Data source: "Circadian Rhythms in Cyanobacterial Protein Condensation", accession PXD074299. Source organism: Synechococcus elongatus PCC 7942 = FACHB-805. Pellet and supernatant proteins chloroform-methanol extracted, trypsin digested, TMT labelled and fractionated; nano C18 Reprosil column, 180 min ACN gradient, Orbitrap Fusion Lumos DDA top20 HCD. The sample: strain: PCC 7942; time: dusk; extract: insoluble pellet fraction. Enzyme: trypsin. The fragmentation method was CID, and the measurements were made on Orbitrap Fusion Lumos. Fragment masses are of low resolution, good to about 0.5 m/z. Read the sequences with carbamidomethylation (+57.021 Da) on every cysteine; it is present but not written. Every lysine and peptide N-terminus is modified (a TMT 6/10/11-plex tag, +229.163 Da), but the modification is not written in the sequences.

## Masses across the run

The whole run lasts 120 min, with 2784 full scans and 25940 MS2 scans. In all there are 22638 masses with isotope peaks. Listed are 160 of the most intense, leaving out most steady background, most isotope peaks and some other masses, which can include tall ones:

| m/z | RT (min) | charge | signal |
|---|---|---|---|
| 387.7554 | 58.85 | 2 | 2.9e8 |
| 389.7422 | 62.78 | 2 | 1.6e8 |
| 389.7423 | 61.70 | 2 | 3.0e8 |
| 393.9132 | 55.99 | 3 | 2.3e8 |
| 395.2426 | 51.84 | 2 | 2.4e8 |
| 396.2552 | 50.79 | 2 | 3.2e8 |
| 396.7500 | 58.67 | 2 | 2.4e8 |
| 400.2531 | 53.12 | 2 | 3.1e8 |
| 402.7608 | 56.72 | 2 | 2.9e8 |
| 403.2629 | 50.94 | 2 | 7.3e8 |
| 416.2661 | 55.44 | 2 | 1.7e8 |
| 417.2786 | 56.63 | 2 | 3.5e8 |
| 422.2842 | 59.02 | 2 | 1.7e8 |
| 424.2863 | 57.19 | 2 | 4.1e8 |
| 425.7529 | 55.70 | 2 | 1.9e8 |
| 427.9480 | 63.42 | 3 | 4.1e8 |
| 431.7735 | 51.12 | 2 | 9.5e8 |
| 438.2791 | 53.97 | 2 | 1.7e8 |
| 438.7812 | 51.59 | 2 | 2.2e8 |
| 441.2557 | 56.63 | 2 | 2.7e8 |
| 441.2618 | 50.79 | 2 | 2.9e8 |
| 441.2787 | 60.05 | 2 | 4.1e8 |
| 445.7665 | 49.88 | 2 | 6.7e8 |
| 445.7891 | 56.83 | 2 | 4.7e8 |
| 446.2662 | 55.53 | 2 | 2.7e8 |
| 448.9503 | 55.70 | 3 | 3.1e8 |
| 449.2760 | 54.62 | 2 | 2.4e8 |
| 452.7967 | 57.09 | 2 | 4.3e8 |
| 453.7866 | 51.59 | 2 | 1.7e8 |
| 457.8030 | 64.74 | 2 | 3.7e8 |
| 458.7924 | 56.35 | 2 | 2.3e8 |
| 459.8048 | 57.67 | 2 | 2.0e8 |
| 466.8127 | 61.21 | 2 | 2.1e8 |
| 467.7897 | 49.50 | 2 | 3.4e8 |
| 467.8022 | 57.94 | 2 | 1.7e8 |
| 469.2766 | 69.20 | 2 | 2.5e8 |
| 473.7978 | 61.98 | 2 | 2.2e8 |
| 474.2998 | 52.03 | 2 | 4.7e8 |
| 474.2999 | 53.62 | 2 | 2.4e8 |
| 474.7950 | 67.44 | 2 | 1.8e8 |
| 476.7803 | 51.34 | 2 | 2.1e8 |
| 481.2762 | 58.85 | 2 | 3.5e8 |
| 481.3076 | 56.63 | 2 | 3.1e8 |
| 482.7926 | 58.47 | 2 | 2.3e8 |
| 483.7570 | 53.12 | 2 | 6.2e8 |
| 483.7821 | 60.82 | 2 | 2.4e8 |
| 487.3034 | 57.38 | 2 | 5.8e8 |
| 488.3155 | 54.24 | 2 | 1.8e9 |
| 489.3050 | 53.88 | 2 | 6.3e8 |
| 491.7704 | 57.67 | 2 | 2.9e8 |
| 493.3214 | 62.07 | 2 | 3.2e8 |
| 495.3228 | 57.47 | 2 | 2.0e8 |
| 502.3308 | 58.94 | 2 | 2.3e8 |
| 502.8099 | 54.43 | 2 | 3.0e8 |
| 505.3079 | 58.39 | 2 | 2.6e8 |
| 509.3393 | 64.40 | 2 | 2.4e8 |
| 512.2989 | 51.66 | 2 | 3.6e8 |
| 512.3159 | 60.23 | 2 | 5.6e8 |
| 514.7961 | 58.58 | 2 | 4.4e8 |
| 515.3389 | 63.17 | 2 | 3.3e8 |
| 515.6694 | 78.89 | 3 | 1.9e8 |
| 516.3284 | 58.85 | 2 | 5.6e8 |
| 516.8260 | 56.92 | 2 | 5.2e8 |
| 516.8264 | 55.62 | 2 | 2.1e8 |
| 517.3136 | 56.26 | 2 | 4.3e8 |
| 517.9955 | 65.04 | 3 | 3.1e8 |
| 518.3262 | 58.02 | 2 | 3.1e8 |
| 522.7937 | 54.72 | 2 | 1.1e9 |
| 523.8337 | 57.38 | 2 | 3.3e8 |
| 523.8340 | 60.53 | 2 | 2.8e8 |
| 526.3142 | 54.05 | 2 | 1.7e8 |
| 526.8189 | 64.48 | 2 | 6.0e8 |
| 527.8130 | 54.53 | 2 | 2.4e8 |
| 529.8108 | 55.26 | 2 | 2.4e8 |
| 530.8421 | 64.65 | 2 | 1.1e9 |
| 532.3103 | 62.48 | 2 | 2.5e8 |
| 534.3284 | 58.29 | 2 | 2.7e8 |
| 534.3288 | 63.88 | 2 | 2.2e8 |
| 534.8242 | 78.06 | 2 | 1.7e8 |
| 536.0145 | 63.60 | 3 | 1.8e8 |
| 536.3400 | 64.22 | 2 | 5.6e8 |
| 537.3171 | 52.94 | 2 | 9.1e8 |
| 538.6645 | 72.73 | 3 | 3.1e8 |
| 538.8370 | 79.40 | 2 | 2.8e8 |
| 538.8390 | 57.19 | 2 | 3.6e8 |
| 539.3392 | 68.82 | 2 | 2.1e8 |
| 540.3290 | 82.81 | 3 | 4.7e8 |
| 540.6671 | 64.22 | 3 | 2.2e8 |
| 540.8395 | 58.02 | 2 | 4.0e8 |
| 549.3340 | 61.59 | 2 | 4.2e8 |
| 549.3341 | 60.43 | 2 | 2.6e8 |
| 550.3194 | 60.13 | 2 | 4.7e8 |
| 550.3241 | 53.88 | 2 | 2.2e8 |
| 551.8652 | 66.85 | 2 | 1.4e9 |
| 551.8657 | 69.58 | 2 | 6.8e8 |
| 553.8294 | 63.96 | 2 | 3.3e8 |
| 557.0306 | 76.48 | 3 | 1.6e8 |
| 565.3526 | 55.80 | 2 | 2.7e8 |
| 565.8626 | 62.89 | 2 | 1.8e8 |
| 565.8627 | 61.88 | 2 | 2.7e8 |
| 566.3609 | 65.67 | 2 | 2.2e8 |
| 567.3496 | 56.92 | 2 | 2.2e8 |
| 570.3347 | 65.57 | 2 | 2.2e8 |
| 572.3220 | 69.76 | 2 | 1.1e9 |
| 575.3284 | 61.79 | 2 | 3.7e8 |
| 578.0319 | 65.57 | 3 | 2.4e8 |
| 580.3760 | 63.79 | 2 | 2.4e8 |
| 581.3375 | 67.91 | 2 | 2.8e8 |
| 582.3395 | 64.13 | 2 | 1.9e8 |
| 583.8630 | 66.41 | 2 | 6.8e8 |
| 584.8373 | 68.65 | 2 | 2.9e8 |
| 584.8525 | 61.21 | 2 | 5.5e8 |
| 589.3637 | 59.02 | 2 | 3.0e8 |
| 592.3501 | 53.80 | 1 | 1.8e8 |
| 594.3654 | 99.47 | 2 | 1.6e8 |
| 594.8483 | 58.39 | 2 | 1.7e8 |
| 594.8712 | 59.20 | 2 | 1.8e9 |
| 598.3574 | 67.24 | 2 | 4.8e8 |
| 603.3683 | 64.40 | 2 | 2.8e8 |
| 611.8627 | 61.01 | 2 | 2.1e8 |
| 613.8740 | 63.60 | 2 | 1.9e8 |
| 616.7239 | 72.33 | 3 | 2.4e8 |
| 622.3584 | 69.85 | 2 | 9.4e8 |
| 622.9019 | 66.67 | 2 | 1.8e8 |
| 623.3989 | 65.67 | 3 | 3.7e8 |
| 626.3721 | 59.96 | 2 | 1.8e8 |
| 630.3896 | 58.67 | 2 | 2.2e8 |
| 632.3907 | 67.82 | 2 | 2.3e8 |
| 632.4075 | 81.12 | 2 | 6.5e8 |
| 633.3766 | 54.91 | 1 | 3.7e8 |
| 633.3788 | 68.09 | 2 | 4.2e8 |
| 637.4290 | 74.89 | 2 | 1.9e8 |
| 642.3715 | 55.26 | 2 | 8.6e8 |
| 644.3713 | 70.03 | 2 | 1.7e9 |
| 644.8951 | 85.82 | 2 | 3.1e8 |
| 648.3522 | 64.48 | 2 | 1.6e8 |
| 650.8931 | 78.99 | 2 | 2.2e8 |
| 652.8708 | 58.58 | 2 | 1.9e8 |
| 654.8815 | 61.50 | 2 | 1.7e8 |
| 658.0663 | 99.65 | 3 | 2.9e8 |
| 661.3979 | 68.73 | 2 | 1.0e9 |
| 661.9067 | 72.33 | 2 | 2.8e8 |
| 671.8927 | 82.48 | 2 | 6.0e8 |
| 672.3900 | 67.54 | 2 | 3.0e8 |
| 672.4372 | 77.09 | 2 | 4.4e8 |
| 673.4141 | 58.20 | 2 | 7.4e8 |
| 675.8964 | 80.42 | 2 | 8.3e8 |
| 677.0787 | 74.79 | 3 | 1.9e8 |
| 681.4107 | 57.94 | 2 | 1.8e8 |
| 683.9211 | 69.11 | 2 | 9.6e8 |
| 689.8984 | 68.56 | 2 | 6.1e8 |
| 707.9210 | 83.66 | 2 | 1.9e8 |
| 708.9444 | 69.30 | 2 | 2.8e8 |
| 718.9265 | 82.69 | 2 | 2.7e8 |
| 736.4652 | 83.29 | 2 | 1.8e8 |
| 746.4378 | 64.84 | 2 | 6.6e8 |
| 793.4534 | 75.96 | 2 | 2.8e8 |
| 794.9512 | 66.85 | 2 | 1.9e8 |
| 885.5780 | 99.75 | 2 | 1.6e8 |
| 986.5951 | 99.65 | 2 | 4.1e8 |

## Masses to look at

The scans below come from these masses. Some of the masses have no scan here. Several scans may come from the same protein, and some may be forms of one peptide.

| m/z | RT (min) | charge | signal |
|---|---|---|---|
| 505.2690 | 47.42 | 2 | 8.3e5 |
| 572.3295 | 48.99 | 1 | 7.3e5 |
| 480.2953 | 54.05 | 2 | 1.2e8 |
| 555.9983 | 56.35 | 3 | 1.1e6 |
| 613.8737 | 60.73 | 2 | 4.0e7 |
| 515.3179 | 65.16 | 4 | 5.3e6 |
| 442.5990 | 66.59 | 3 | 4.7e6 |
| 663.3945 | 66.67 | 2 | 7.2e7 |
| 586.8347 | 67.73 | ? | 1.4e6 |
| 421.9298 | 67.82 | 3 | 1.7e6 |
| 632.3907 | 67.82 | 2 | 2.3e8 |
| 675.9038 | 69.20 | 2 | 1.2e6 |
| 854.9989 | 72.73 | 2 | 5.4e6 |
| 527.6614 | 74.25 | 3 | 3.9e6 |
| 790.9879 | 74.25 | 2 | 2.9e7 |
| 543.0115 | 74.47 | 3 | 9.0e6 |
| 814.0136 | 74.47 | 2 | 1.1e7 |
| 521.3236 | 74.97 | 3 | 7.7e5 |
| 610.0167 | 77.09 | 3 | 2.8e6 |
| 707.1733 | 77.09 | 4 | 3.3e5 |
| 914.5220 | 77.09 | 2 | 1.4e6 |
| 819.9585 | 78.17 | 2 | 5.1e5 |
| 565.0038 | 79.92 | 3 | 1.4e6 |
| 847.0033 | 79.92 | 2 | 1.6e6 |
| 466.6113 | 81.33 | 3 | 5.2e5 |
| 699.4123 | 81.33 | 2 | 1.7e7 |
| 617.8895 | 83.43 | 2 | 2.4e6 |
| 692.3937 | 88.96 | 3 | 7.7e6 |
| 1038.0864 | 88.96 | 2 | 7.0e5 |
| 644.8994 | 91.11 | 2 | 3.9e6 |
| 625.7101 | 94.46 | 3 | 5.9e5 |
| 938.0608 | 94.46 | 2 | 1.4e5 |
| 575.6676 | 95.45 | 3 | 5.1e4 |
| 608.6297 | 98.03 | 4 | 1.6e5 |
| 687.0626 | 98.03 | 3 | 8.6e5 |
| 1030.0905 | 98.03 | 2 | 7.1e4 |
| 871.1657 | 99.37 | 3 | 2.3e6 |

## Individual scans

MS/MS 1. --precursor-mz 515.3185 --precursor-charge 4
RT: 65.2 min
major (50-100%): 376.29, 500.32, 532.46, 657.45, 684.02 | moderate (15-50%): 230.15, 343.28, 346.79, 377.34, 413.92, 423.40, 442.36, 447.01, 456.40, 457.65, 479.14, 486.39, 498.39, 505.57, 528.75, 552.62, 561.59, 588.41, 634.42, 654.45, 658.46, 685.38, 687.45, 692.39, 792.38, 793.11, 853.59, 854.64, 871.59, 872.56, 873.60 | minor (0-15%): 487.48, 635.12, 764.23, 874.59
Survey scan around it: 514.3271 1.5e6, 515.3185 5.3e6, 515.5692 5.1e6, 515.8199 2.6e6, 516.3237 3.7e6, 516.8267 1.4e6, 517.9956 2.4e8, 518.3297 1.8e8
Best match: KIPHGLYVCGVK, 0.99
Source protein: ORF1 (ORF1, Q07948)
Annotated peaks:
* 346.79 = y4 2+
* 376.29 = y1
* 377.34 = y1 M+1
* 423.40 = b7 3+
* 456.40 = b8 3+
* 532.46 = y3
* 552.62 = b6 2+
* 634.42 = b7 2+
* 684.02 = b8 2+
* 692.39 = y4
* 764.23 = b9 2+
* 792.38 = b10 2+

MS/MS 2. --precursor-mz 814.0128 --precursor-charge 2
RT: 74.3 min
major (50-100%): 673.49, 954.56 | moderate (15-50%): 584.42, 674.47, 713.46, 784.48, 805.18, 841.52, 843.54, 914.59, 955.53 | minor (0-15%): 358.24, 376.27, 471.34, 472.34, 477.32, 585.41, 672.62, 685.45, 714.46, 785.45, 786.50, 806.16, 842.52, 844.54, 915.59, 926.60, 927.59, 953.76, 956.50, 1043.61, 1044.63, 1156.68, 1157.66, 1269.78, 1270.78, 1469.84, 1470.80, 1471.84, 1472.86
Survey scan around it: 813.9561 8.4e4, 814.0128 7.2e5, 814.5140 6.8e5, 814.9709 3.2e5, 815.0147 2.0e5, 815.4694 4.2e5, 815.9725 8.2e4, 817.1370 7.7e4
Best match: QLLEAGIPVTK, 0.99
Source protein: Bifunctional purine biosynthesis protein PurH (purH, Q31R91)
Annotated peaks:
* 358.24 = b1
* 376.27 = y1
* 471.34 = b2
* 472.34 = b2 M+1
* 477.32 = y2
* 584.42 = b3
* 585.41 = b3 M+1
* 673.49 = y4
* 674.47 = y4 M+1
* 685.45 = a4
* 713.46 = b4
* 714.46 = b4 M+1
* 784.48 = b5
* 785.45 = b5 M+1
* 786.50 = y5
* 805.18 = precursor-H2O 2+
* 841.52 = b6
* 842.52 = b6 M+1
* 843.54 = y6
* 844.54 = y6 M+1
* 914.59 = y7
* 915.59 = y7 M+1
* 926.60 = a7
* 954.56 = b7
* 955.53 = b7 M+1
* 1043.61 = y8
* 1044.63 = y8 M+1
* 1156.68 = y9
* 1157.66 = y9 M+1
* 1269.78 = y10
* 1270.78 = y10 M+1

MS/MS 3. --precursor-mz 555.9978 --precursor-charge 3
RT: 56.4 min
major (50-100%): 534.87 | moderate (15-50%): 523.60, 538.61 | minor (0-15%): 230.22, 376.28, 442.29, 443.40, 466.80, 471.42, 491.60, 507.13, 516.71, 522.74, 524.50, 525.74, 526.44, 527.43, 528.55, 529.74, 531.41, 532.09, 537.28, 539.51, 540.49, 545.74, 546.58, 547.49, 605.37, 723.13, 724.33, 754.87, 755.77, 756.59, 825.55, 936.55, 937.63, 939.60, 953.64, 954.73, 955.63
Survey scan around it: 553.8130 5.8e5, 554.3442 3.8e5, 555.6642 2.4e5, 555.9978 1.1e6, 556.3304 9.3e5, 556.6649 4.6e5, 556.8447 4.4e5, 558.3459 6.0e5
Best match: M(+15.99)LDEQAKK, 0.40
Source protein: ORF1 (ORF1, Q07948), if the peptide is right
Annotated peaks:
* 376.28 = y1
* 466.80 = y4 2+
* 522.74 = y5-H2O 2+ or y5-NH3 2+
* 531.41 = y5 2+
* 605.37 = b3

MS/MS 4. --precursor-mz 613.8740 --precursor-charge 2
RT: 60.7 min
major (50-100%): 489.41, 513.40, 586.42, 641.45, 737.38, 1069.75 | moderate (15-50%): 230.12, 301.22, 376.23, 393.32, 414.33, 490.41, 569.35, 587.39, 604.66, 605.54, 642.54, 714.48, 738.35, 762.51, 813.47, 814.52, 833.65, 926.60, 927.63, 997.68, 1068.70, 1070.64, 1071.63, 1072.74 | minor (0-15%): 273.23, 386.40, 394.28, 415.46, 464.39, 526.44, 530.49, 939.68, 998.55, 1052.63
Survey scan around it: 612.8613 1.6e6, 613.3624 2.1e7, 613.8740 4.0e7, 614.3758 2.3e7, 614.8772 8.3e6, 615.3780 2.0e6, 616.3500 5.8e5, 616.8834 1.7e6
Best match: AIVQPGGSLR, 0.99
Source protein: Bifunctional purine biosynthesis protein PurH (purH, Q31R91)
Annotated peaks:
* 273.23 = a1
* 301.22 = b1
* 386.40 = a2
* 414.33 = b2
* 415.46 = b2 M+1
* 489.41 = y5
* 490.41 = y5 M+1
* 513.40 = b3
* 569.35 = y6-NH3
* 586.42 = y6
* 587.39 = y6 M+1
* 604.66 = precursor-H2O 2+
* 641.45 = b4
* 642.54 = b4 M+1
* 714.48 = y7
* 813.47 = y8
* 814.52 = y8 M+1
* 926.60 = y9
* 927.63 = y9 M+1
* 939.68 = b8
* 1052.63 = b9

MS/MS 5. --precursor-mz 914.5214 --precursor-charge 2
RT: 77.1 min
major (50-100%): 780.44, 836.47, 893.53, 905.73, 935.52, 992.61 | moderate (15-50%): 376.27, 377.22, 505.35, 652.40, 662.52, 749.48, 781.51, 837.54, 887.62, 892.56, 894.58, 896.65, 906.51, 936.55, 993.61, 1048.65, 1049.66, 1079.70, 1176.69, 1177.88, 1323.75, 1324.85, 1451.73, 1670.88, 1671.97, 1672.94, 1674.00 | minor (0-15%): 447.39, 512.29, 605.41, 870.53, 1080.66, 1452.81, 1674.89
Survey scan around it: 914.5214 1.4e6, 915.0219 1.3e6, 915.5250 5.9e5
Best match: FQFQIVSSGGTAK, 0.99
Source protein: Bifunctional purine biosynthesis protein PurH (purH, Q31R91)
Annotated peaks:
* 376.27 = y1
* 377.22 = b1
* 447.39 = y2
* 505.35 = b2
* 605.41 = y4
* 652.40 = b3
* 662.52 = y5 or y11 2+
* 749.48 = y6
* 780.44 = b4
* 781.51 = b4 M+1
* 836.47 = y7
* 837.54 = y7 M+1
* 893.53 = b5
* 894.58 = b5 M+1
* 905.73 = precursor-H2O 2+
* 935.52 = y8
* 936.55 = y8 M+1
* 992.61 = b6
* 993.61 = b6 M+1
* 1048.65 = y9
* 1049.66 = y9 M+1
* 1079.70 = b7
* 1080.66 = b7 M+1
* 1176.69 = y10
* 1177.88 = y10 M+1
* 1323.75 = y11
* 1324.85 = y11 M+1
* 1451.73 = y12
* 1452.81 = b12

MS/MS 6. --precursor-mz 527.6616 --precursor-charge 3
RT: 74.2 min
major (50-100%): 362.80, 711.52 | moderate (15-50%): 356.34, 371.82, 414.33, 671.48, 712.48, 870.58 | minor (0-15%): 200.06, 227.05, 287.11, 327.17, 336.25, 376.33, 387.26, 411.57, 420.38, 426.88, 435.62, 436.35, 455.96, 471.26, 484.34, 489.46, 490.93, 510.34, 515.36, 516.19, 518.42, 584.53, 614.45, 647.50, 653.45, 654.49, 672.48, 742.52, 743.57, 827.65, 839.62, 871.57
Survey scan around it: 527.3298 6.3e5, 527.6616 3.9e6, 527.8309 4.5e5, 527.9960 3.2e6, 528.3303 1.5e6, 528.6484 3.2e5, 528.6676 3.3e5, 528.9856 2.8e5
Best match: LQLSAQPVQVLR, 0.99
Source protein: Bifunctional purine biosynthesis protein PurH (purH, Q31R91)
Annotated peaks:
* 336.25 = b4 2+
* 356.34 = y6 2+
* 371.82 = b5 2+
* 387.26 = y3
* 420.38 = y7 2+
* 426.88 = b6-H2O 2+
* 435.62 = b6 2+
* 455.96 = y8 2+
* 471.26 = b2
* 484.34 = b7 2+
* 515.36 = y4
* 584.53 = b3
* 614.45 = y5
* 647.50 = b10 2+
* 653.45 = b4-H2O
* 671.48 = b4
* 672.48 = b4 M+1
* 711.52 = y6
* 712.48 = y6 M+1
* 742.52 = b5
* 743.57 = b5 M+1
* 839.62 = y7
* 870.58 = b6
* 871.57 = b6 M+1

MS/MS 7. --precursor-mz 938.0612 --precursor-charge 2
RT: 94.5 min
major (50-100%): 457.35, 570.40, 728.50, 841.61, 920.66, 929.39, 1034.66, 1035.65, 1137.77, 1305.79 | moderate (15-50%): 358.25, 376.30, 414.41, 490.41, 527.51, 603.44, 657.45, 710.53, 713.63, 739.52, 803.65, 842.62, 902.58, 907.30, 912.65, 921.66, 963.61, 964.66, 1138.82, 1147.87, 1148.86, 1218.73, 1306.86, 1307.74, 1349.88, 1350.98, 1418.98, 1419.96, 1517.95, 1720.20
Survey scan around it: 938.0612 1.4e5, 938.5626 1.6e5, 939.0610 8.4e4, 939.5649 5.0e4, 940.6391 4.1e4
Best match: QVLSAIACSILNK, 0.99
Source protein: ATPase (Synpcc7942_2109, Q31LD0)
Annotated peaks:
* 358.25 = b1
* 376.30 = y1
* 457.35 = b2
* 490.41 = y2
* 570.40 = b3
* 603.44 = y3
* 657.45 = b4
* 710.53 = b5-H2O
* 728.50 = b5
* 803.65 = y5
* 841.61 = b6
* 842.62 = b6 M+1
* 912.65 = b7
* 929.39 = precursor-H2O 2+
* 963.61 = y6
* 964.66 = y6 M+1
* 1034.66 = y7
* 1035.65 = y7 M+1
* 1147.87 = y8
* 1148.86 = y8 M+1
* 1218.73 = y9
* 1305.79 = y10
* 1306.86 = y10 M+1
* 1418.98 = y11
* 1419.96 = y11 M+1
* 1517.95 = y12

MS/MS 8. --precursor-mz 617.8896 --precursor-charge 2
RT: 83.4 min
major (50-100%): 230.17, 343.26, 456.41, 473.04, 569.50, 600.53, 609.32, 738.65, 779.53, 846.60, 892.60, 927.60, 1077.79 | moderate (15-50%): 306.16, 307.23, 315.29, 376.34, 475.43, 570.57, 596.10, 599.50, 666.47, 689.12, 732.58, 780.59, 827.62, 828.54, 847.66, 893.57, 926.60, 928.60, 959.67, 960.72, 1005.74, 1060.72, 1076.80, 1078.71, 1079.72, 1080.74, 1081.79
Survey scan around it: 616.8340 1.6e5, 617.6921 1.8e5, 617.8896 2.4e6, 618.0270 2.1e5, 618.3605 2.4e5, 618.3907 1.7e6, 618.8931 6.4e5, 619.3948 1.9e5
Best match: LLLYNLTR, 0.99
Source protein: SbsA Ig-like domain-containing protein (Synpcc7942_1947, Q31LU2)
Annotated peaks:
* 315.29 = a1
* 343.26 = b1
* 456.41 = b2
* 569.50 = b3
* 570.57 = b3 M+1
* 609.32 = precursor-H2O 2+
* 666.47 = y5
* 732.58 = b4
* 779.53 = y6
* 780.59 = y6 M+1
* 828.54 = b5-H2O
* 846.60 = b5
* 847.66 = b5 M+1
* 892.60 = y7
* 893.57 = y7 M+1
* 959.67 = b6
* 960.72 = b6 M+1
* 1060.72 = b7

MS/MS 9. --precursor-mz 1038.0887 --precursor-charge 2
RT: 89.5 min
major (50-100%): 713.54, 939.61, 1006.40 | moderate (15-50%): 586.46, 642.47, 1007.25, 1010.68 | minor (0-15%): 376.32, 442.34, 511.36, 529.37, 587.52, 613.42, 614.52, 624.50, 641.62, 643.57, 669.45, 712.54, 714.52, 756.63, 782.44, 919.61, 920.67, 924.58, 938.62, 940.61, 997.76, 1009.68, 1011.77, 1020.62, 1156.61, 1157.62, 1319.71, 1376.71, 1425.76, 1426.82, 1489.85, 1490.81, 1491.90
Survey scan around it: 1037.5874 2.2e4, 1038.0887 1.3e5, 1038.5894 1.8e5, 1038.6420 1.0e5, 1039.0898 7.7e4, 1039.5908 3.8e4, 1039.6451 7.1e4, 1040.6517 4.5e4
Best match: FYEIM(+15.99)QVYGLPLK, 0.90
Source protein: Cyanate hydratase (cynS, Q59948)
Annotated peaks:
* 376.32 = y1
* 586.46 = y3
* 587.52 = y3 M+1
* 669.45 = b3
* 756.63 = y5
* 782.44 = b4
* 919.61 = y6
* 920.67 = y6 M+1
* 1156.61 = b7
* 1157.62 = b7 M+1
* 1319.71 = b8
* 1376.71 = b9
* 1489.85 = b10
* 1490.81 = b10 M+1

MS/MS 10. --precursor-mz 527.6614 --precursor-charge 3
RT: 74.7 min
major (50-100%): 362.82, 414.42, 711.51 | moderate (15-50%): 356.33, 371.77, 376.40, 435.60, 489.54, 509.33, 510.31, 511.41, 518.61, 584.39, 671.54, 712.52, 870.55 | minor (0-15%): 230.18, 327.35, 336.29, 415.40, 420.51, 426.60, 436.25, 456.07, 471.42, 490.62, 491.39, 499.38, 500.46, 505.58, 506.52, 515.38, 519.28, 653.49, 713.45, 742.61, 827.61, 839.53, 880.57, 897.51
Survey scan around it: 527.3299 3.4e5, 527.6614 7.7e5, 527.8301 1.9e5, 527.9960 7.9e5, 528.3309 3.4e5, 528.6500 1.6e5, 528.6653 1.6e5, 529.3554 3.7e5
Same precursor as scan 6. The peaks in common include scan 6's b5, b6, y4, y6, y6 2+, y7, y7 2+ and y8 2+.
Best match: LQLSAQPVQVLR, 0.99
Source protein: Bifunctional purine biosynthesis protein PurH (purH, Q31R91)
Annotated peaks:
* 356.33 = y6 2+
* 420.51 = y7 2+
* 436.25 = b6 2+
* 456.07 = y8 2+
* 471.42 = b2
* 499.38 = y9 2+
* 515.38 = y4
* 584.39 = b3
* 653.49 = b4-H2O
* 671.54 = b4
* 711.51 = y6
* 712.52 = y6 M+1
* 742.61 = b5
* 839.53 = y7
* 870.55 = b6

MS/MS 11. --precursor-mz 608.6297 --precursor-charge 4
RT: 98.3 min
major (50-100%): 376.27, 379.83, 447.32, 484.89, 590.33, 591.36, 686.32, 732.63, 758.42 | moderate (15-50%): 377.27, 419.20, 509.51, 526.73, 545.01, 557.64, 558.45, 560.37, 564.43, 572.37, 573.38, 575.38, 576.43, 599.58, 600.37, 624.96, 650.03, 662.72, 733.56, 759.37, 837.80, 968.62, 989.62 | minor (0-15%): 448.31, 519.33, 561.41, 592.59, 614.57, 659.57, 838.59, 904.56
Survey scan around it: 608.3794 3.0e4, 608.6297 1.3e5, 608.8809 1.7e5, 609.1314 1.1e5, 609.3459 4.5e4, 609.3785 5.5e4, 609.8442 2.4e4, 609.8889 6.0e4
Best match: GEQLTPLPPLPSLSLVLAK, 0.90
Source protein: 4-diphosphocytidyl-2-C-methyl-D-erythritol kinase (ispE, Q31RH7)
Annotated peaks:
* 376.27 = y1
* 377.27 = y1 M+1
* 447.32 = y2
* 448.31 = y2 M+1
* 560.37 = y3
* 561.41 = y3 M+1
* 659.57 = y4
* 732.63 = y12 2+
* 758.42 = b5
* 759.37 = b5 M+1
* 837.80 = y14 2+
* 968.62 = b7

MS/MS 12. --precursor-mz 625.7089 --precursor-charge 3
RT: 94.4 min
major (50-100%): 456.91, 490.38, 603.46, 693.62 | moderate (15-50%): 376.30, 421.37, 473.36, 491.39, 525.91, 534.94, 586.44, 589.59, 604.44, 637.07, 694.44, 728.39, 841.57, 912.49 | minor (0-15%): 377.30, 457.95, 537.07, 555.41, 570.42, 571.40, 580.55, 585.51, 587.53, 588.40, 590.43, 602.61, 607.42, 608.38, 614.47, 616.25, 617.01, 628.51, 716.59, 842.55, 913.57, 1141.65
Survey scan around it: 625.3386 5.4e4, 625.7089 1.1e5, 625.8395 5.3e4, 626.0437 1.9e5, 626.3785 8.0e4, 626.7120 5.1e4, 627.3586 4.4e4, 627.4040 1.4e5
Same neutral mass as scan 7, at another charge and at about the same time. Shared peaks include that scan's b3, b5, b6, b7, y1, y2 and y3.
Best match: QVLSAIACSILNK, 0.99
Source protein: ATPase (Synpcc7942_2109, Q31LD0)
Annotated peaks:
* 376.30 = y1
* 377.30 = y1 M+1
* 421.37 = b6 2+
* 456.91 = b7 2+
* 473.36 = y2-NH3 or y6-H2O 2+
* 490.38 = y2
* 491.39 = y2 M+1
* 537.07 = b8 2+
* 570.42 = b3
* 571.40 = b9-H2O 2+
* 580.55 = b9 2+
* 585.51 = y3-H2O
* 586.44 = y3-NH3
* 587.53 = y3-NH3 M+1
* 603.46 = y3
* 604.44 = y3 M+1
* 637.07 = b10 2+
* 693.62 = b11 2+
* 716.59 = y4
* 728.39 = b5
* 841.57 = b6
* 842.55 = b6 M+1
* 912.49 = b7
* 913.57 = b7 M+1
* 1141.65 = b9-H2O

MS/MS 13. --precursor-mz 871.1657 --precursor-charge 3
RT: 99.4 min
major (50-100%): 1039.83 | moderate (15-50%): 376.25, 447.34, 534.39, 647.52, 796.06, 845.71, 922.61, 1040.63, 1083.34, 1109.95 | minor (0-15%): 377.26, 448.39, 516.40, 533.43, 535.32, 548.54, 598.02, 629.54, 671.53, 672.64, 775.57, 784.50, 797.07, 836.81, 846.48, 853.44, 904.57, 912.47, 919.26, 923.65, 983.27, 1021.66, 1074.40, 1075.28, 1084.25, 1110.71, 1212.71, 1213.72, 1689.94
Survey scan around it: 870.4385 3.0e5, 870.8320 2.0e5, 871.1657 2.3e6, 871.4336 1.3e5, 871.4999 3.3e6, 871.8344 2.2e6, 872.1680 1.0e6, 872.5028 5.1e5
Best match: LQSILQNSVSQYVFQLSAK, 0.99
Source protein: UspA domain-containing protein (Synpcc7942_0700, Q31QD7)
Annotated peaks:
* 376.25 = y1
* 377.26 = y1 M+1
* 447.34 = y2
* 448.39 = y2 M+1
* 516.40 = y3-H2O
* 534.39 = y3
* 535.32 = y3 M+1
* 598.02 = b9-H2O 2+
* 629.54 = y4-H2O
* 647.52 = y4
* 671.53 = b4
* 672.64 = b4 M+1
* 775.57 = y5
* 796.06 = b12 2+
* 845.71 = b13 2+
* 904.57 = y6-H2O
* 912.47 = b6
* 919.26 = b14 2+
* 922.61 = y6
* 923.65 = y6 M+1
* 983.27 = b15 2+
* 1021.66 = y7
* 1039.83 = b16 2+
* 1074.40 = b17-H2O 2+
* 1083.34 = b17 2+
* 1109.95 = b18-H2O 2+
* 1212.71 = b9
* 1213.72 = b9 M+1
* 1689.94 = b13

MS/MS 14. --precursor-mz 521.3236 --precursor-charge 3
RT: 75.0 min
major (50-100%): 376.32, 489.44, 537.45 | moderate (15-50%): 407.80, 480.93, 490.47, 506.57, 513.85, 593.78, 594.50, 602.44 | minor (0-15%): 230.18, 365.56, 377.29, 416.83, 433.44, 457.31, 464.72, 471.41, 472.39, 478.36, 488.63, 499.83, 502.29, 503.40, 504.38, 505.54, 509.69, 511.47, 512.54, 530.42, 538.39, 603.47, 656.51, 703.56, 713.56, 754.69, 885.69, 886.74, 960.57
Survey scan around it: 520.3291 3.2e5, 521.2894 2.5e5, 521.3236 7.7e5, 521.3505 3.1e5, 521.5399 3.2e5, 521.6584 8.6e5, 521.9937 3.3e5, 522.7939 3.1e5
Best match: TSAITEQLLK, 0.99
Source protein: Cyanate hydratase (cynS, Q59948)
Annotated peaks:
* 376.32 = y1
* 377.29 = y1 M+1
* 407.80 = b6-H2O 2+
* 416.83 = b6 2+
* 480.93 = b7 2+ or y6 2+
* 489.44 = y2
* 490.47 = y2 M+1
* 537.45 = y7 2+ or b8 2+
* 593.78 = b9 2+
* 602.44 = b4 or y3
* 703.56 = b5
* 713.56 = y4-NH3

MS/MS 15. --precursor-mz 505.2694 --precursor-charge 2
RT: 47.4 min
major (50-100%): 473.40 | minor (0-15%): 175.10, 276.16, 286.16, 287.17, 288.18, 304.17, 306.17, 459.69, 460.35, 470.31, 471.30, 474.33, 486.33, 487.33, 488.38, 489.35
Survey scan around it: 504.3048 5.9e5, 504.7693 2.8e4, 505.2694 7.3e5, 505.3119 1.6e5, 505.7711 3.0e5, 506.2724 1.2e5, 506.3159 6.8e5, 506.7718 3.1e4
Best match: AM(+15.99)ASTQR, 0.60
Source protein: ATPase (Synpcc7942_2109, Q31LD0), if the peptide is right
Annotated peaks:
* 175.10 = y1
* 286.16 = y2-NH3

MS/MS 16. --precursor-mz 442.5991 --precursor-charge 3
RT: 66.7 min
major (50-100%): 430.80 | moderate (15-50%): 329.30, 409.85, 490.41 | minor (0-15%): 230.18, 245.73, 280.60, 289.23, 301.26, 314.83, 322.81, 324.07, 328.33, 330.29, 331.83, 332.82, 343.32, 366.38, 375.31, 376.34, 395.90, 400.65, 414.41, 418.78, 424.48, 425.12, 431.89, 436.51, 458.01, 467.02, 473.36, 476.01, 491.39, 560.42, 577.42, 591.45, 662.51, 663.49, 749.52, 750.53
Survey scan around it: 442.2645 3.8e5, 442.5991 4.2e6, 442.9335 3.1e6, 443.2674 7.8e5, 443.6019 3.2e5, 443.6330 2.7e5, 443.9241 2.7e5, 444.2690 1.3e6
Best match: LFTASSNK, 0.99
Source protein: UspA domain-containing protein (Synpcc7942_0700, Q31QD7)
Annotated peaks:
* 289.23 = y3 2+
* 322.81 = b4-H2O 2+
* 332.82 = y4 2+
* 343.32 = b1
* 375.31 = b5 2+
* 376.34 = y1
* 409.85 = b6-H2O 2+ or y6-H2O 2+
* 467.02 = b7-H2O 2+
* 490.41 = y2 or b2
* 577.42 = y3
* 662.51 = b4
* 663.49 = b4 M+1
* 749.52 = b5
* 750.53 = b5 M+1

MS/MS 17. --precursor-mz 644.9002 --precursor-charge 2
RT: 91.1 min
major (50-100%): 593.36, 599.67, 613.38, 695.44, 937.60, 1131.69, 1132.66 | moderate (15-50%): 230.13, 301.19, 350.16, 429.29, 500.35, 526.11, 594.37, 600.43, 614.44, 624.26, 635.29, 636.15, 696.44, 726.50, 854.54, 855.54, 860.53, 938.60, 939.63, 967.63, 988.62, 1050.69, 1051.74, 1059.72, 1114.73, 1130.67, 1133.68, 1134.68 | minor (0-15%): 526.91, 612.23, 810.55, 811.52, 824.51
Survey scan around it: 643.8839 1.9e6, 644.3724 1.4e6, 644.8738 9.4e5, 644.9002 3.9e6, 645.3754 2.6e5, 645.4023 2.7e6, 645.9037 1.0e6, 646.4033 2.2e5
Best match: AQALLQLFR, 0.99
Source protein: Ribonuclease VapC (sepT2, Q71MI7)
Annotated peaks:
* 301.19 = b1
* 429.29 = b2
* 500.35 = b3
* 613.38 = b4
* 636.15 = precursor-H2O 2+
* 726.50 = b5
* 854.54 = b6
* 855.54 = b6 M+1
* 860.53 = y7
* 967.63 = b7
* 988.62 = y8
* 1114.73 = b8

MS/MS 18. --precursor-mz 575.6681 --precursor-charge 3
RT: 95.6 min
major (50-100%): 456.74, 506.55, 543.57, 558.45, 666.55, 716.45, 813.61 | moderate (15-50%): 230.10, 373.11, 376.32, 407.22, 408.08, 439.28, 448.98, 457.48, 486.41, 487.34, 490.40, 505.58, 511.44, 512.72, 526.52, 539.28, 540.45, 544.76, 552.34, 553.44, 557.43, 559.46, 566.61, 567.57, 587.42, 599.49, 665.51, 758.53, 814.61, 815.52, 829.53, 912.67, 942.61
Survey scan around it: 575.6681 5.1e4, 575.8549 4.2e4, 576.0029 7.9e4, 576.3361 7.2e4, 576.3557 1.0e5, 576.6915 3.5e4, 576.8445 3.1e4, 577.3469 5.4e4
Best match: AIAGLQLINPFQPN, 0.90
Source protein: Ribonuclease VapC (sepT2, Q71MI7)
Annotated peaks:
* 230.10 = y2
* 448.98 = b7 2+
* 457.48 = a3
* 505.58 = b8 2+ or y4
* 716.45 = y6
* 829.53 = y7
* 942.61 = y8

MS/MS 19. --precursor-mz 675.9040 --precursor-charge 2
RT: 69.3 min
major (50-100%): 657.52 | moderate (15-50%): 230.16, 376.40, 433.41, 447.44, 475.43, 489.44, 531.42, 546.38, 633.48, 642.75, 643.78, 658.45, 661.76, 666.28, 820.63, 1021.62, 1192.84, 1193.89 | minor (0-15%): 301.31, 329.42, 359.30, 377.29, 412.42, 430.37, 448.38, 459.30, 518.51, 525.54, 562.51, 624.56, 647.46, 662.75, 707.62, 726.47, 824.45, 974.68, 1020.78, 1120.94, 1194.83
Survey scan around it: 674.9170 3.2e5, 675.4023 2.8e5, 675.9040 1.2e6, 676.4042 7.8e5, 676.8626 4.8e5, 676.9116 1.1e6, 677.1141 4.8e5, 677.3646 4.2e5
Best match: SLTPFEAK, 0.60
Source protein: SbsA Ig-like domain-containing protein (Synpcc7942_1947, Q31LU2), if the peptide is right
Annotated peaks:
* 359.30 = y1-NH3
* 376.40 = y1
* 412.42 = b2-H2O
* 430.37 = b2
* 447.44 = y2
* 531.42 = b3
* 820.63 = y5

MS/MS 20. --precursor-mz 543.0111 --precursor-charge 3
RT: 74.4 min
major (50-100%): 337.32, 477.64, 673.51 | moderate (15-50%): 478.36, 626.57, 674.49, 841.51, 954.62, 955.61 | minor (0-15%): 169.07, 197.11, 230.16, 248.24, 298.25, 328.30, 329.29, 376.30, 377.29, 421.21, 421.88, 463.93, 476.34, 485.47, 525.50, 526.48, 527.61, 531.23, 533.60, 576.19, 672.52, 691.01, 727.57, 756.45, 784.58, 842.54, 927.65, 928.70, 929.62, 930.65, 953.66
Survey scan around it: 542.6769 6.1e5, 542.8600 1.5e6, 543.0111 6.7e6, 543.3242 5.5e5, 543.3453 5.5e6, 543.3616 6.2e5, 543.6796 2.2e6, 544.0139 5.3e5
The same neutral mass as scan 2, at another charge and at about the same time. Recurring here: that scan's b5, b6, b7, y1 and y4.
Best match: QLLEAGIPVTK, 0.99
Source protein: Bifunctional purine biosynthesis protein PurH (purH, Q31R91)
Annotated peaks:
* 337.32 = y4 2+
* 376.30 = y1
* 377.29 = y1 M+1
* 421.21 = b6 2+
* 477.64 = b7 2+
* 526.48 = b8 2+
* 576.19 = b9 2+
* 626.57 = b10 2+ or y10-H2O 2+
* 673.51 = y4
* 674.49 = y4 M+1
* 784.58 = b5
* 841.51 = b6
* 842.54 = b6 M+1
* 954.62 = b7
* 955.61 = b7 M+1

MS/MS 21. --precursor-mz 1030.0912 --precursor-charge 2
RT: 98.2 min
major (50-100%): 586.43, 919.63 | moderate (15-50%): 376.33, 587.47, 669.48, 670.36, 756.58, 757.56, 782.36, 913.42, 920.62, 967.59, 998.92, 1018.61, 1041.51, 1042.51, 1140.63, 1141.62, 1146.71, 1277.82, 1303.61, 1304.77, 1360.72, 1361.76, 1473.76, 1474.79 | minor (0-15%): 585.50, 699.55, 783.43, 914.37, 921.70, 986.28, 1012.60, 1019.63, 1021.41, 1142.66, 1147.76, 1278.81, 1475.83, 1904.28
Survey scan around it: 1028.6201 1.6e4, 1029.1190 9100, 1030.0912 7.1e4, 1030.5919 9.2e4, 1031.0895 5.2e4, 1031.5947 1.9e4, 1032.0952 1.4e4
Compared with scan 9, this peptide measures about 15.99 Da lighter. The peaks in common include scan 9's b3, b4, y1, y3, y5 and y6. Moved by the same mass: that scan's b7 to 1140.63, b8 to 1303.61, b9 to 1360.72, b10 to 1473.76.
Best match: FYEIMQVYGLPLK, 0.99
Source protein: Cyanate hydratase (cynS, Q59948)
Annotated peaks:
* 376.33 = y1
* 586.43 = y3
* 587.47 = y3 M+1
* 669.48 = b3
* 670.36 = b3 M+1
* 699.55 = y4
* 756.58 = y5
* 757.56 = y5 M+1
* 782.36 = b4
* 783.43 = b4 M+1
* 913.42 = b5
* 914.37 = b5 M+1
* 919.63 = y6
* 920.62 = y6 M+1
* 1018.61 = y7
* 1019.63 = y7 M+1
* 1021.41 = precursor-H2O 2+
* 1041.51 = b6
* 1042.51 = b6 M+1
* 1140.63 = b7
* 1141.62 = b7 M+1
* 1146.71 = y8
* 1147.76 = y8 M+1
* 1277.82 = y9
* 1278.81 = y9 M+1
* 1303.61 = b8
* 1304.77 = b8 M+1
* 1360.72 = b9
* 1361.76 = b9 M+1
* 1473.76 = b10
* 1474.79 = b10 M+1

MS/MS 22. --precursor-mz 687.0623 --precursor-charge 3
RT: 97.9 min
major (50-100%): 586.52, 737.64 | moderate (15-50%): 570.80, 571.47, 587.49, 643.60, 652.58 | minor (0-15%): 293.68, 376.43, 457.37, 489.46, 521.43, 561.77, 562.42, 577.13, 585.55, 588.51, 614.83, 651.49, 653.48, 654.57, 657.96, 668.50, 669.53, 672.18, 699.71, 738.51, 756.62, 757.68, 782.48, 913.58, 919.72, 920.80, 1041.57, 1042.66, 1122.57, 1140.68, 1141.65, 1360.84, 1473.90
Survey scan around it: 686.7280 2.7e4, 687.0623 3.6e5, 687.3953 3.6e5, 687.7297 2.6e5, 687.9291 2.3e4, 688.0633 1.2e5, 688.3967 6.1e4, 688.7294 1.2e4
Same neutral mass as scan 21, in a different charge state and at about the same time. Recurring here: scan 21's b7, b9, b10, y1, y3, y4, y5 and y6.
Best match: FYEIMQVYGLPLK, 0.99
Source protein: Cyanate hydratase (cynS, Q59948)
Annotated peaks:
* 376.43 = y1
* 457.37 = b5 2+
* 489.46 = y2
* 521.43 = b6 2+
* 570.80 = b7 2+
* 586.52 = y3
* 587.49 = y3 M+1
* 643.60 = b8-H2O 2+
* 651.49 = b3-H2O
* 652.58 = b8 2+
* 699.71 = y4
* 737.64 = b10 2+
* 756.62 = y5
* 757.68 = y5 M+1
* 782.48 = b4
* 913.58 = b5
* 919.72 = y6
* 920.80 = y6 M+1
* 1041.57 = b6
* 1042.66 = b6 M+1
* 1140.68 = b7
* 1141.65 = b7 M+1
* 1360.84 = b9
* 1473.90 = b10

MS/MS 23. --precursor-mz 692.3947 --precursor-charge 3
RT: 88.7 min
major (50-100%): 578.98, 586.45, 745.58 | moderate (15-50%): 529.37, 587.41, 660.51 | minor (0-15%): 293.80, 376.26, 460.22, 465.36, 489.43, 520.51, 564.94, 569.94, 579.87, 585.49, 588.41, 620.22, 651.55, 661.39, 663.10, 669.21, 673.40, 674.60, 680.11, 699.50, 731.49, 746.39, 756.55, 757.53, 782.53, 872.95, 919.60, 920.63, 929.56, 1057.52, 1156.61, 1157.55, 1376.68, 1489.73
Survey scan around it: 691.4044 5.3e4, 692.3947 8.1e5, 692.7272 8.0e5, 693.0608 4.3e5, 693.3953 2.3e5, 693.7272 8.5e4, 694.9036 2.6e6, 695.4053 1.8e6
Same neutral mass as scan 9, at another charge. The peaks in common include that scan's b4, b7, b9, b10, y1, y3, y5 and y6.
Best match: FYEIM(+15.99)QVYGLPLK, 0.99
Source protein: Cyanate hydratase (cynS, Q59948)
Annotated peaks:
* 293.80 = y3 2+
* 376.26 = y1
* 460.22 = y6 2+
* 489.43 = y2
* 529.37 = b6 2+
* 564.94 = y8-H2O 2+
* 569.94 = b7-H2O 2+
* 578.98 = b7 2+
* 586.45 = y3
* 587.41 = y3 M+1
* 660.51 = b8 2+
* 680.11 = b9-H2O 2+
* 699.50 = y4
* 745.58 = b10 2+
* 756.55 = y5
* 757.53 = y5 M+1
* 782.53 = b4
* 919.60 = y6
* 920.63 = y6 M+1
* 929.56 = b5
* 1057.52 = b6
* 1156.61 = b7
* 1157.55 = b7 M+1
* 1376.68 = b9
* 1489.73 = b10

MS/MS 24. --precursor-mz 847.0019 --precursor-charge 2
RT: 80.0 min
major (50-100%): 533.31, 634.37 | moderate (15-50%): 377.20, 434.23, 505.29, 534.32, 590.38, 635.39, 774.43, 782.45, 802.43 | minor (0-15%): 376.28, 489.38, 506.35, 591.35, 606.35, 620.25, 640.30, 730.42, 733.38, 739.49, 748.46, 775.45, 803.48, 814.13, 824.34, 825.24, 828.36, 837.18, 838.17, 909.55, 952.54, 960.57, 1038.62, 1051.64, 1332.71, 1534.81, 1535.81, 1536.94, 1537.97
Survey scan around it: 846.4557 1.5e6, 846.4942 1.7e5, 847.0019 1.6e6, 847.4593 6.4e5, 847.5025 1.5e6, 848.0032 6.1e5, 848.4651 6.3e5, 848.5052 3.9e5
Best match: MTSAITEQLLK, 0.90
Source protein: Cyanate hydratase (cynS, Q59948)
Annotated peaks:
* 376.28 = y1
* 434.23 = a2
* 489.38 = y2
* 620.25 = b4
* 730.42 = y4
* 733.38 = b5
* 838.17 = precursor-H2O 2+
* 960.57 = y6
* 1332.71 = y10

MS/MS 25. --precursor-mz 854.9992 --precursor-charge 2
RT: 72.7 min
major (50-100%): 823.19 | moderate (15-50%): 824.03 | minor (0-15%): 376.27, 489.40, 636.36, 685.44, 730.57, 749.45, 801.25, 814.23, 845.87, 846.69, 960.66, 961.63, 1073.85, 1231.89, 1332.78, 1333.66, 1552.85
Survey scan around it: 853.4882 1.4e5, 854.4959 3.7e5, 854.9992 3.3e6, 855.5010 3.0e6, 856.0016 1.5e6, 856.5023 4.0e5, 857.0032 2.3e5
Compared with scan 24, the neutral mass is about 15.99 Da heavier. Shared peaks include scan 24's y1, y2, y4 and y6. Shifted by that mass: that scan's b4 to 636.36, b5 to 749.45.
Best match: M(+15.99)TSAITEQLLK, 0.90
Source protein: Cyanate hydratase (cynS, Q59948)
Annotated peaks:
* 376.27 = y1
* 489.40 = y2
* 636.36 = b4
* 730.57 = y4
* 749.45 = b5
* 960.66 = y6

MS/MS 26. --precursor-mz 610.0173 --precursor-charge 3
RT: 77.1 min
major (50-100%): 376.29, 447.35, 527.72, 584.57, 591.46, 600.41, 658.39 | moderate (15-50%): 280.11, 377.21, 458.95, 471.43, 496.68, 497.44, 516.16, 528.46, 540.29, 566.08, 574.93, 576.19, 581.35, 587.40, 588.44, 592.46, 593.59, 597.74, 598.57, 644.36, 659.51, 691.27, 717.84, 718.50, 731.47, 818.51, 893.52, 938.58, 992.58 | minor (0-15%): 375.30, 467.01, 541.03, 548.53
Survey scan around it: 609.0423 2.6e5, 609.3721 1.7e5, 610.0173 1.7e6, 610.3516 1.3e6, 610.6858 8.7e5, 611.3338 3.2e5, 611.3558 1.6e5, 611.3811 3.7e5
The same neutral mass as scan 5, at another charge and at about the same time. Shared peaks include scan 5's b5, b6, y1 and y2.
Best match: FQFQIVSSGGTAK, 0.99
Source protein: Bifunctional purine biosynthesis protein PurH (purH, Q31R91)
Annotated peaks:
* 375.30 = y6 2+
* 376.29 = y1
* 447.35 = y2
* 496.68 = b6 2+
* 540.29 = b7 2+
* 548.53 = y3
* 574.93 = b8-H2O 2+
* 644.36 = y5-H2O
* 691.27 = b11 2+
* 731.47 = y6-H2O
* 818.51 = y7-H2O
* 893.52 = b5
* 992.58 = b6

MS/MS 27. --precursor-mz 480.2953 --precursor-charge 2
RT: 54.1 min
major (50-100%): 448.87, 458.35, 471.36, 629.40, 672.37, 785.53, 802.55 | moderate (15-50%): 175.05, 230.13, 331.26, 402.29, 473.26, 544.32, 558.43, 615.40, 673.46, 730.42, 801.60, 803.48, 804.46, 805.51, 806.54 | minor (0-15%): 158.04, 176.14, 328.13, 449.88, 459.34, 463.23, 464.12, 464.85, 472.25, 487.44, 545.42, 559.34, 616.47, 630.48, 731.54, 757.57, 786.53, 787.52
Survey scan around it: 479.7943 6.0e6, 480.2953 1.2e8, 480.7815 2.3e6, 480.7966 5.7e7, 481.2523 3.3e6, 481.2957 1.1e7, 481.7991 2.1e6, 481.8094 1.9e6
Best match: TAAAAGIR, 0.99
Source protein: Bifunctional purine biosynthesis protein PurH (purH, Q31R91)
Annotated peaks:
* 158.04 = y1-NH3
* 175.05 = y1
* 331.26 = b1
* 402.29 = b2
* 471.36 = precursor-H2O 2+
* 473.26 = b3
* 487.44 = y5
* 544.32 = b4
* 545.42 = b4 M+1
* 558.43 = y6
* 559.34 = y6 M+1
* 615.40 = b5
* 616.47 = b5 M+1
* 629.40 = y7
* 630.48 = y7 M+1
* 672.37 = b6
* 673.46 = b6 M+1
* 785.53 = b7
* 786.53 = b7 M+1

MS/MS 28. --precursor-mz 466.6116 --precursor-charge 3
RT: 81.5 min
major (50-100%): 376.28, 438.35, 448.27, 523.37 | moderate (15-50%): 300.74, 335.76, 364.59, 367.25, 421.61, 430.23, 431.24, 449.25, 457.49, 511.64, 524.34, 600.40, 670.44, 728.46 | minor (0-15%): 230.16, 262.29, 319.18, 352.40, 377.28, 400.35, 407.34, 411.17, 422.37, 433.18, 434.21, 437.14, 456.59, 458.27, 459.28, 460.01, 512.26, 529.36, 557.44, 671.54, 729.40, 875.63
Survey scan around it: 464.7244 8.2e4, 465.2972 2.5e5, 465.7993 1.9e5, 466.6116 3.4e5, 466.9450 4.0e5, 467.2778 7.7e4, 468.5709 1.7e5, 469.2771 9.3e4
Best match: DLAAQFFK, 0.99
Source protein: ORF1 (ORF1, Q07948)
Annotated peaks:
* 262.29 = y2 2+
* 300.74 = b4 2+
* 335.76 = y3 2+
* 376.28 = y1
* 377.28 = y1 M+1
* 438.35 = b6 2+
* 511.64 = b7 2+
* 523.37 = y2
* 524.34 = y2 M+1
* 529.36 = b3
* 600.40 = b4
* 670.44 = y3
* 671.54 = y3 M+1
* 728.46 = b5
* 729.40 = b5 M+1
* 875.63 = b6

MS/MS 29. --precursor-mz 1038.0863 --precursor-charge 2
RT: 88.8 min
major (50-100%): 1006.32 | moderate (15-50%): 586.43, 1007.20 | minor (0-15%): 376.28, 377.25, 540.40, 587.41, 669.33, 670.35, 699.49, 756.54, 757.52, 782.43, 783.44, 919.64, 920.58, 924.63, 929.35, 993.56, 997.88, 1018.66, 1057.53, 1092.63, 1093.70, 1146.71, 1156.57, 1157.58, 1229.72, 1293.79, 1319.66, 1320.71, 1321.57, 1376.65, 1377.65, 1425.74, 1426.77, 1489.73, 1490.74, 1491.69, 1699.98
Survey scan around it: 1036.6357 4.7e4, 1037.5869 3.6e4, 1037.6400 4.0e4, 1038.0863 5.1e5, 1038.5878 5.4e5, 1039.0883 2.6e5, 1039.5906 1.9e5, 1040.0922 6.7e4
The same neutral mass as scan 23, at another charge and at about the same time. Recurring here: that scan's b7, b9, b10, y1, y3, y4, y5 and y6.
Best match: FYEIM(+15.99)QVYGLPLK, 0.99
Source protein: Cyanate hydratase (cynS, Q59948)
Annotated peaks:
* 376.28 = y1
* 377.25 = b1
* 586.43 = y3
* 587.41 = y3 M+1
* 669.33 = b3
* 670.35 = b3 M+1
* 699.49 = y4
* 756.54 = y5
* 757.52 = y5 M+1
* 782.43 = b4
* 783.44 = b4 M+1
* 919.64 = y6
* 920.58 = y6 M+1
* 929.35 = b5
* 1018.66 = y7
* 1057.53 = b6
* 1146.71 = y8
* 1156.57 = b7
* 1157.58 = b7 M+1
* 1293.79 = y9
* 1319.66 = b8
* 1320.71 = b8 M+1
* 1376.65 = b9
* 1377.65 = b9 M+1
* 1489.73 = b10
* 1490.74 = b10 M+1
* 1699.98 = b12

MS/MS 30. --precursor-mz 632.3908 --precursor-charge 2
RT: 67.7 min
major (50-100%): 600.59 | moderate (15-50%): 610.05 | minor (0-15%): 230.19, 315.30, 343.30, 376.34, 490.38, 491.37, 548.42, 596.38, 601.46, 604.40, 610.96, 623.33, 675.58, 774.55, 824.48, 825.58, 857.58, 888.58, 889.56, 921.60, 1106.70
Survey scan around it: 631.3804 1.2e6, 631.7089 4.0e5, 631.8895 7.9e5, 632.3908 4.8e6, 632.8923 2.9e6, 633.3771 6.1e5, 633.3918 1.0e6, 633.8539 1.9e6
Best match: IM(+15.99)VAIDK, 0.90
Source protein: UspA domain-containing protein (Synpcc7942_0700, Q31QD7)
Annotated peaks:
* 315.30 = a1
* 343.30 = b1
* 376.34 = y1
* 490.38 = b2
* 491.37 = y2
* 604.40 = y3
* 888.58 = b6
* 889.56 = b6 M+1

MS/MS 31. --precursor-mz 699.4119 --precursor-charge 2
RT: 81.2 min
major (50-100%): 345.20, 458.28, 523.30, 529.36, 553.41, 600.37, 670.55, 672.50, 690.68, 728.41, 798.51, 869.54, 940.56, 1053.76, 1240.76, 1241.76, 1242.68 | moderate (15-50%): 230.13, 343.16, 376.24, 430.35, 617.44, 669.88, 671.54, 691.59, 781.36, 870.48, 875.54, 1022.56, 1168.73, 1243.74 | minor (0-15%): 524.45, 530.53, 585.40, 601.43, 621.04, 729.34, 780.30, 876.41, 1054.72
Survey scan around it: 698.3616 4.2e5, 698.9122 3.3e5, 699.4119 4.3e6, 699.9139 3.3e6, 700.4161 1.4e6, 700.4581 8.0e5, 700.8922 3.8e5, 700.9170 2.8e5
The same neutral mass as scan 28, in a different charge state and at about the same time. Recurring here: scan 28's b3, b4, b5, b6, y1, y2 and y3.
Best match: DLAAQFFK, 0.99
Source protein: ORF1 (ORF1, Q07948)
Annotated peaks:
* 345.20 = b1
* 376.24 = y1
* 430.35 = a2
* 458.28 = b2
* 523.30 = y2
* 524.45 = y2 M+1
* 529.36 = b3
* 530.53 = b3 M+1
* 600.37 = b4
* 601.43 = b4 M+1
* 670.55 = y3
* 671.54 = y3 M+1
* 690.68 = precursor-H2O 2+
* 728.41 = b5
* 729.34 = b5 M+1
* 781.36 = y4-NH3
* 798.51 = y4
* 869.54 = y5
* 870.48 = y5 M+1
* 875.54 = b6
* 876.41 = b6 M+1
* 940.56 = y6
* 1022.56 = b7
* 1053.76 = y7
* 1054.72 = y7 M+1

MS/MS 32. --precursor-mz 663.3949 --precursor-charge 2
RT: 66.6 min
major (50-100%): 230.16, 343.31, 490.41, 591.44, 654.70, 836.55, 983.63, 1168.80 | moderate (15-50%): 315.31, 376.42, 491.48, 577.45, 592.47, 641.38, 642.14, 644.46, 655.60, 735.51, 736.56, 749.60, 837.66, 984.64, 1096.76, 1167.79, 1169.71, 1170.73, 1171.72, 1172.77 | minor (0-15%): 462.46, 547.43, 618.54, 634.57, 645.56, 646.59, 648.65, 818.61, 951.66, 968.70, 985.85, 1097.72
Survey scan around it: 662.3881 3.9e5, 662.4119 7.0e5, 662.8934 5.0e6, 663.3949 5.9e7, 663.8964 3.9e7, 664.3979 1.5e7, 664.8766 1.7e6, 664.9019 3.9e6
Same neutral mass as scan 16, in a different charge state and at about the same time. The peaks in common include scan 16's b1, b5, y1 and y3.
Best match: LFTASSNK, 0.99
Source protein: UspA domain-containing protein (Synpcc7942_0700, Q31QD7)
Annotated peaks:
* 315.31 = a1
* 343.31 = b1
* 376.42 = y1
* 462.46 = a2
* 490.41 = y2 or b2
* 577.45 = y3
* 591.44 = b3
* 592.47 = b3 M+1
* 644.46 = b4-H2O
* 654.70 = precursor-H2O 2+
* 735.51 = y5
* 736.56 = y5 M+1
* 749.60 = b5
* 818.61 = b6-H2O or y6-H2O
* 836.55 = y6
* 837.66 = y6 M+1
* 983.63 = y7
* 984.64 = y7 M+1

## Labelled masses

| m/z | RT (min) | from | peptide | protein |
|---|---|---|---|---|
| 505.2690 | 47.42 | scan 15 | AM(+15.99)ASTQR (uncertain) | ATPase (Q31LD0), if the peptide is right |
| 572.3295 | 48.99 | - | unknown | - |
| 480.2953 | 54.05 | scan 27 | TAAAAGIR | purH |
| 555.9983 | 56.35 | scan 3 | M(+15.99)LDEQAKK (only a guess) | ORF1, if the peptide is right |
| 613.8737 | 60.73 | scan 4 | AIVQPGGSLR | purH |
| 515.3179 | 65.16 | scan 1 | KIPHGLYVCGVK | ORF1 |
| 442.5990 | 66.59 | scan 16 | LFTASSNK | UspA domain-containing protein (Q31QD7) |
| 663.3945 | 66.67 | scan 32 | LFTASSNK | UspA domain-containing protein (Q31QD7) |
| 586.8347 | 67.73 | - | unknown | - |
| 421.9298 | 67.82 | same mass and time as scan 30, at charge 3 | IM(+15.99)VAIDK | UspA domain-containing protein (Q31QD7) |
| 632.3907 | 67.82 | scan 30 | IM(+15.99)VAIDK | UspA domain-containing protein (Q31QD7) |
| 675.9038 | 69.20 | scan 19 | SLTPFEAK (uncertain) | SbsA Ig-like domain-containing protein (Q31LU2), if the peptide is right |
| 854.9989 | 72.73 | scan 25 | M(+15.99)TSAITEQLLK | cynS |
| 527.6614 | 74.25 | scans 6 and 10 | LQLSAQPVQVLR | purH |
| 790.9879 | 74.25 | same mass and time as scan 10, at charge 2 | LQLSAQPVQVLR | purH |
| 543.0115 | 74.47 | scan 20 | QLLEAGIPVTK | purH |
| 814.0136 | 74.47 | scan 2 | QLLEAGIPVTK | purH |
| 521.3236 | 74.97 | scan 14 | TSAITEQLLK | cynS |
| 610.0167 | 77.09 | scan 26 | FQFQIVSSGGTAK | purH |
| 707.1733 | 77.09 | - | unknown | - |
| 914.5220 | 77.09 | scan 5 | FQFQIVSSGGTAK | purH |
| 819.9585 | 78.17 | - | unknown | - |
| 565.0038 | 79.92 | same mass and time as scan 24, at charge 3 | MTSAITEQLLK | cynS |
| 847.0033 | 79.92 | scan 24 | MTSAITEQLLK | cynS |
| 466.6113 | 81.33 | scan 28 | DLAAQFFK | ORF1 |
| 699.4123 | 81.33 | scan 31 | DLAAQFFK | ORF1 |
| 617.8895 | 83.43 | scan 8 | LLLYNLTR | SbsA Ig-like domain-containing protein (Q31LU2) |
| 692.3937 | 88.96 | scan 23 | FYEIM(+15.99)QVYGLPLK | cynS |
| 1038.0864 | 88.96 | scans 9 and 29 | FYEIM(+15.99)QVYGLPLK | cynS |
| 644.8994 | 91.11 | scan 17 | AQALLQLFR | sepT2 |
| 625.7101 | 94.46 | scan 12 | QVLSAIACSILNK | ATPase (Q31LD0) |
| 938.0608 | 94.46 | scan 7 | QVLSAIACSILNK | ATPase (Q31LD0) |
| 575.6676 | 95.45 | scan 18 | AIAGLQLINPFQPN | sepT2 |
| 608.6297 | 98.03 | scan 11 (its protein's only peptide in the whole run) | GEQLTPLPPLPSLSLVLAK | ispE (rests on one peptide) |
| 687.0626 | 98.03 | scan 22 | FYEIMQVYGLPLK | cynS |
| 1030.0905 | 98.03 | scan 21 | FYEIMQVYGLPLK | cynS |
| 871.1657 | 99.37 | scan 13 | LQSILQNSVSQYVFQLSAK | UspA domain-containing protein (Q31QD7) |

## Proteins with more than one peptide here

- Scans 1, 28 and 31: 2 peptides of ORF1 (ORF1, Q07948). These scans cover residues 13-24 and 78-85 of its 160 residues. Scan 3 may belong here too.
- Scans 2, 4, 5, 6, 10, 20, 26 and 27: 5 peptides of Bifunctional purine biosynthesis protein PurH (purH, Q31R91). These scans cover residues 26-49, 203-214 and 471-488 of its 513 residues.
- Scans 9, 14, 21, 22, 23, 24, 25 and 29: 3 peptides of Cyanate hydratase (cynS, Q59948). These scans cover residues 1-11 and 88-100 of its 146 residues.
- Scans 13, 16, 30 and 32: 3 peptides of UspA domain-containing protein (Synpcc7942_0700, Q31QD7). These scans cover residues 137-155, 172-178 and 237-244 of its 306 residues.
- Scans 17 and 18: 2 peptides of Ribonuclease VapC (sepT2, Q71MI7). These scans cover residues 57-65 and 114-127 of its 127 residues.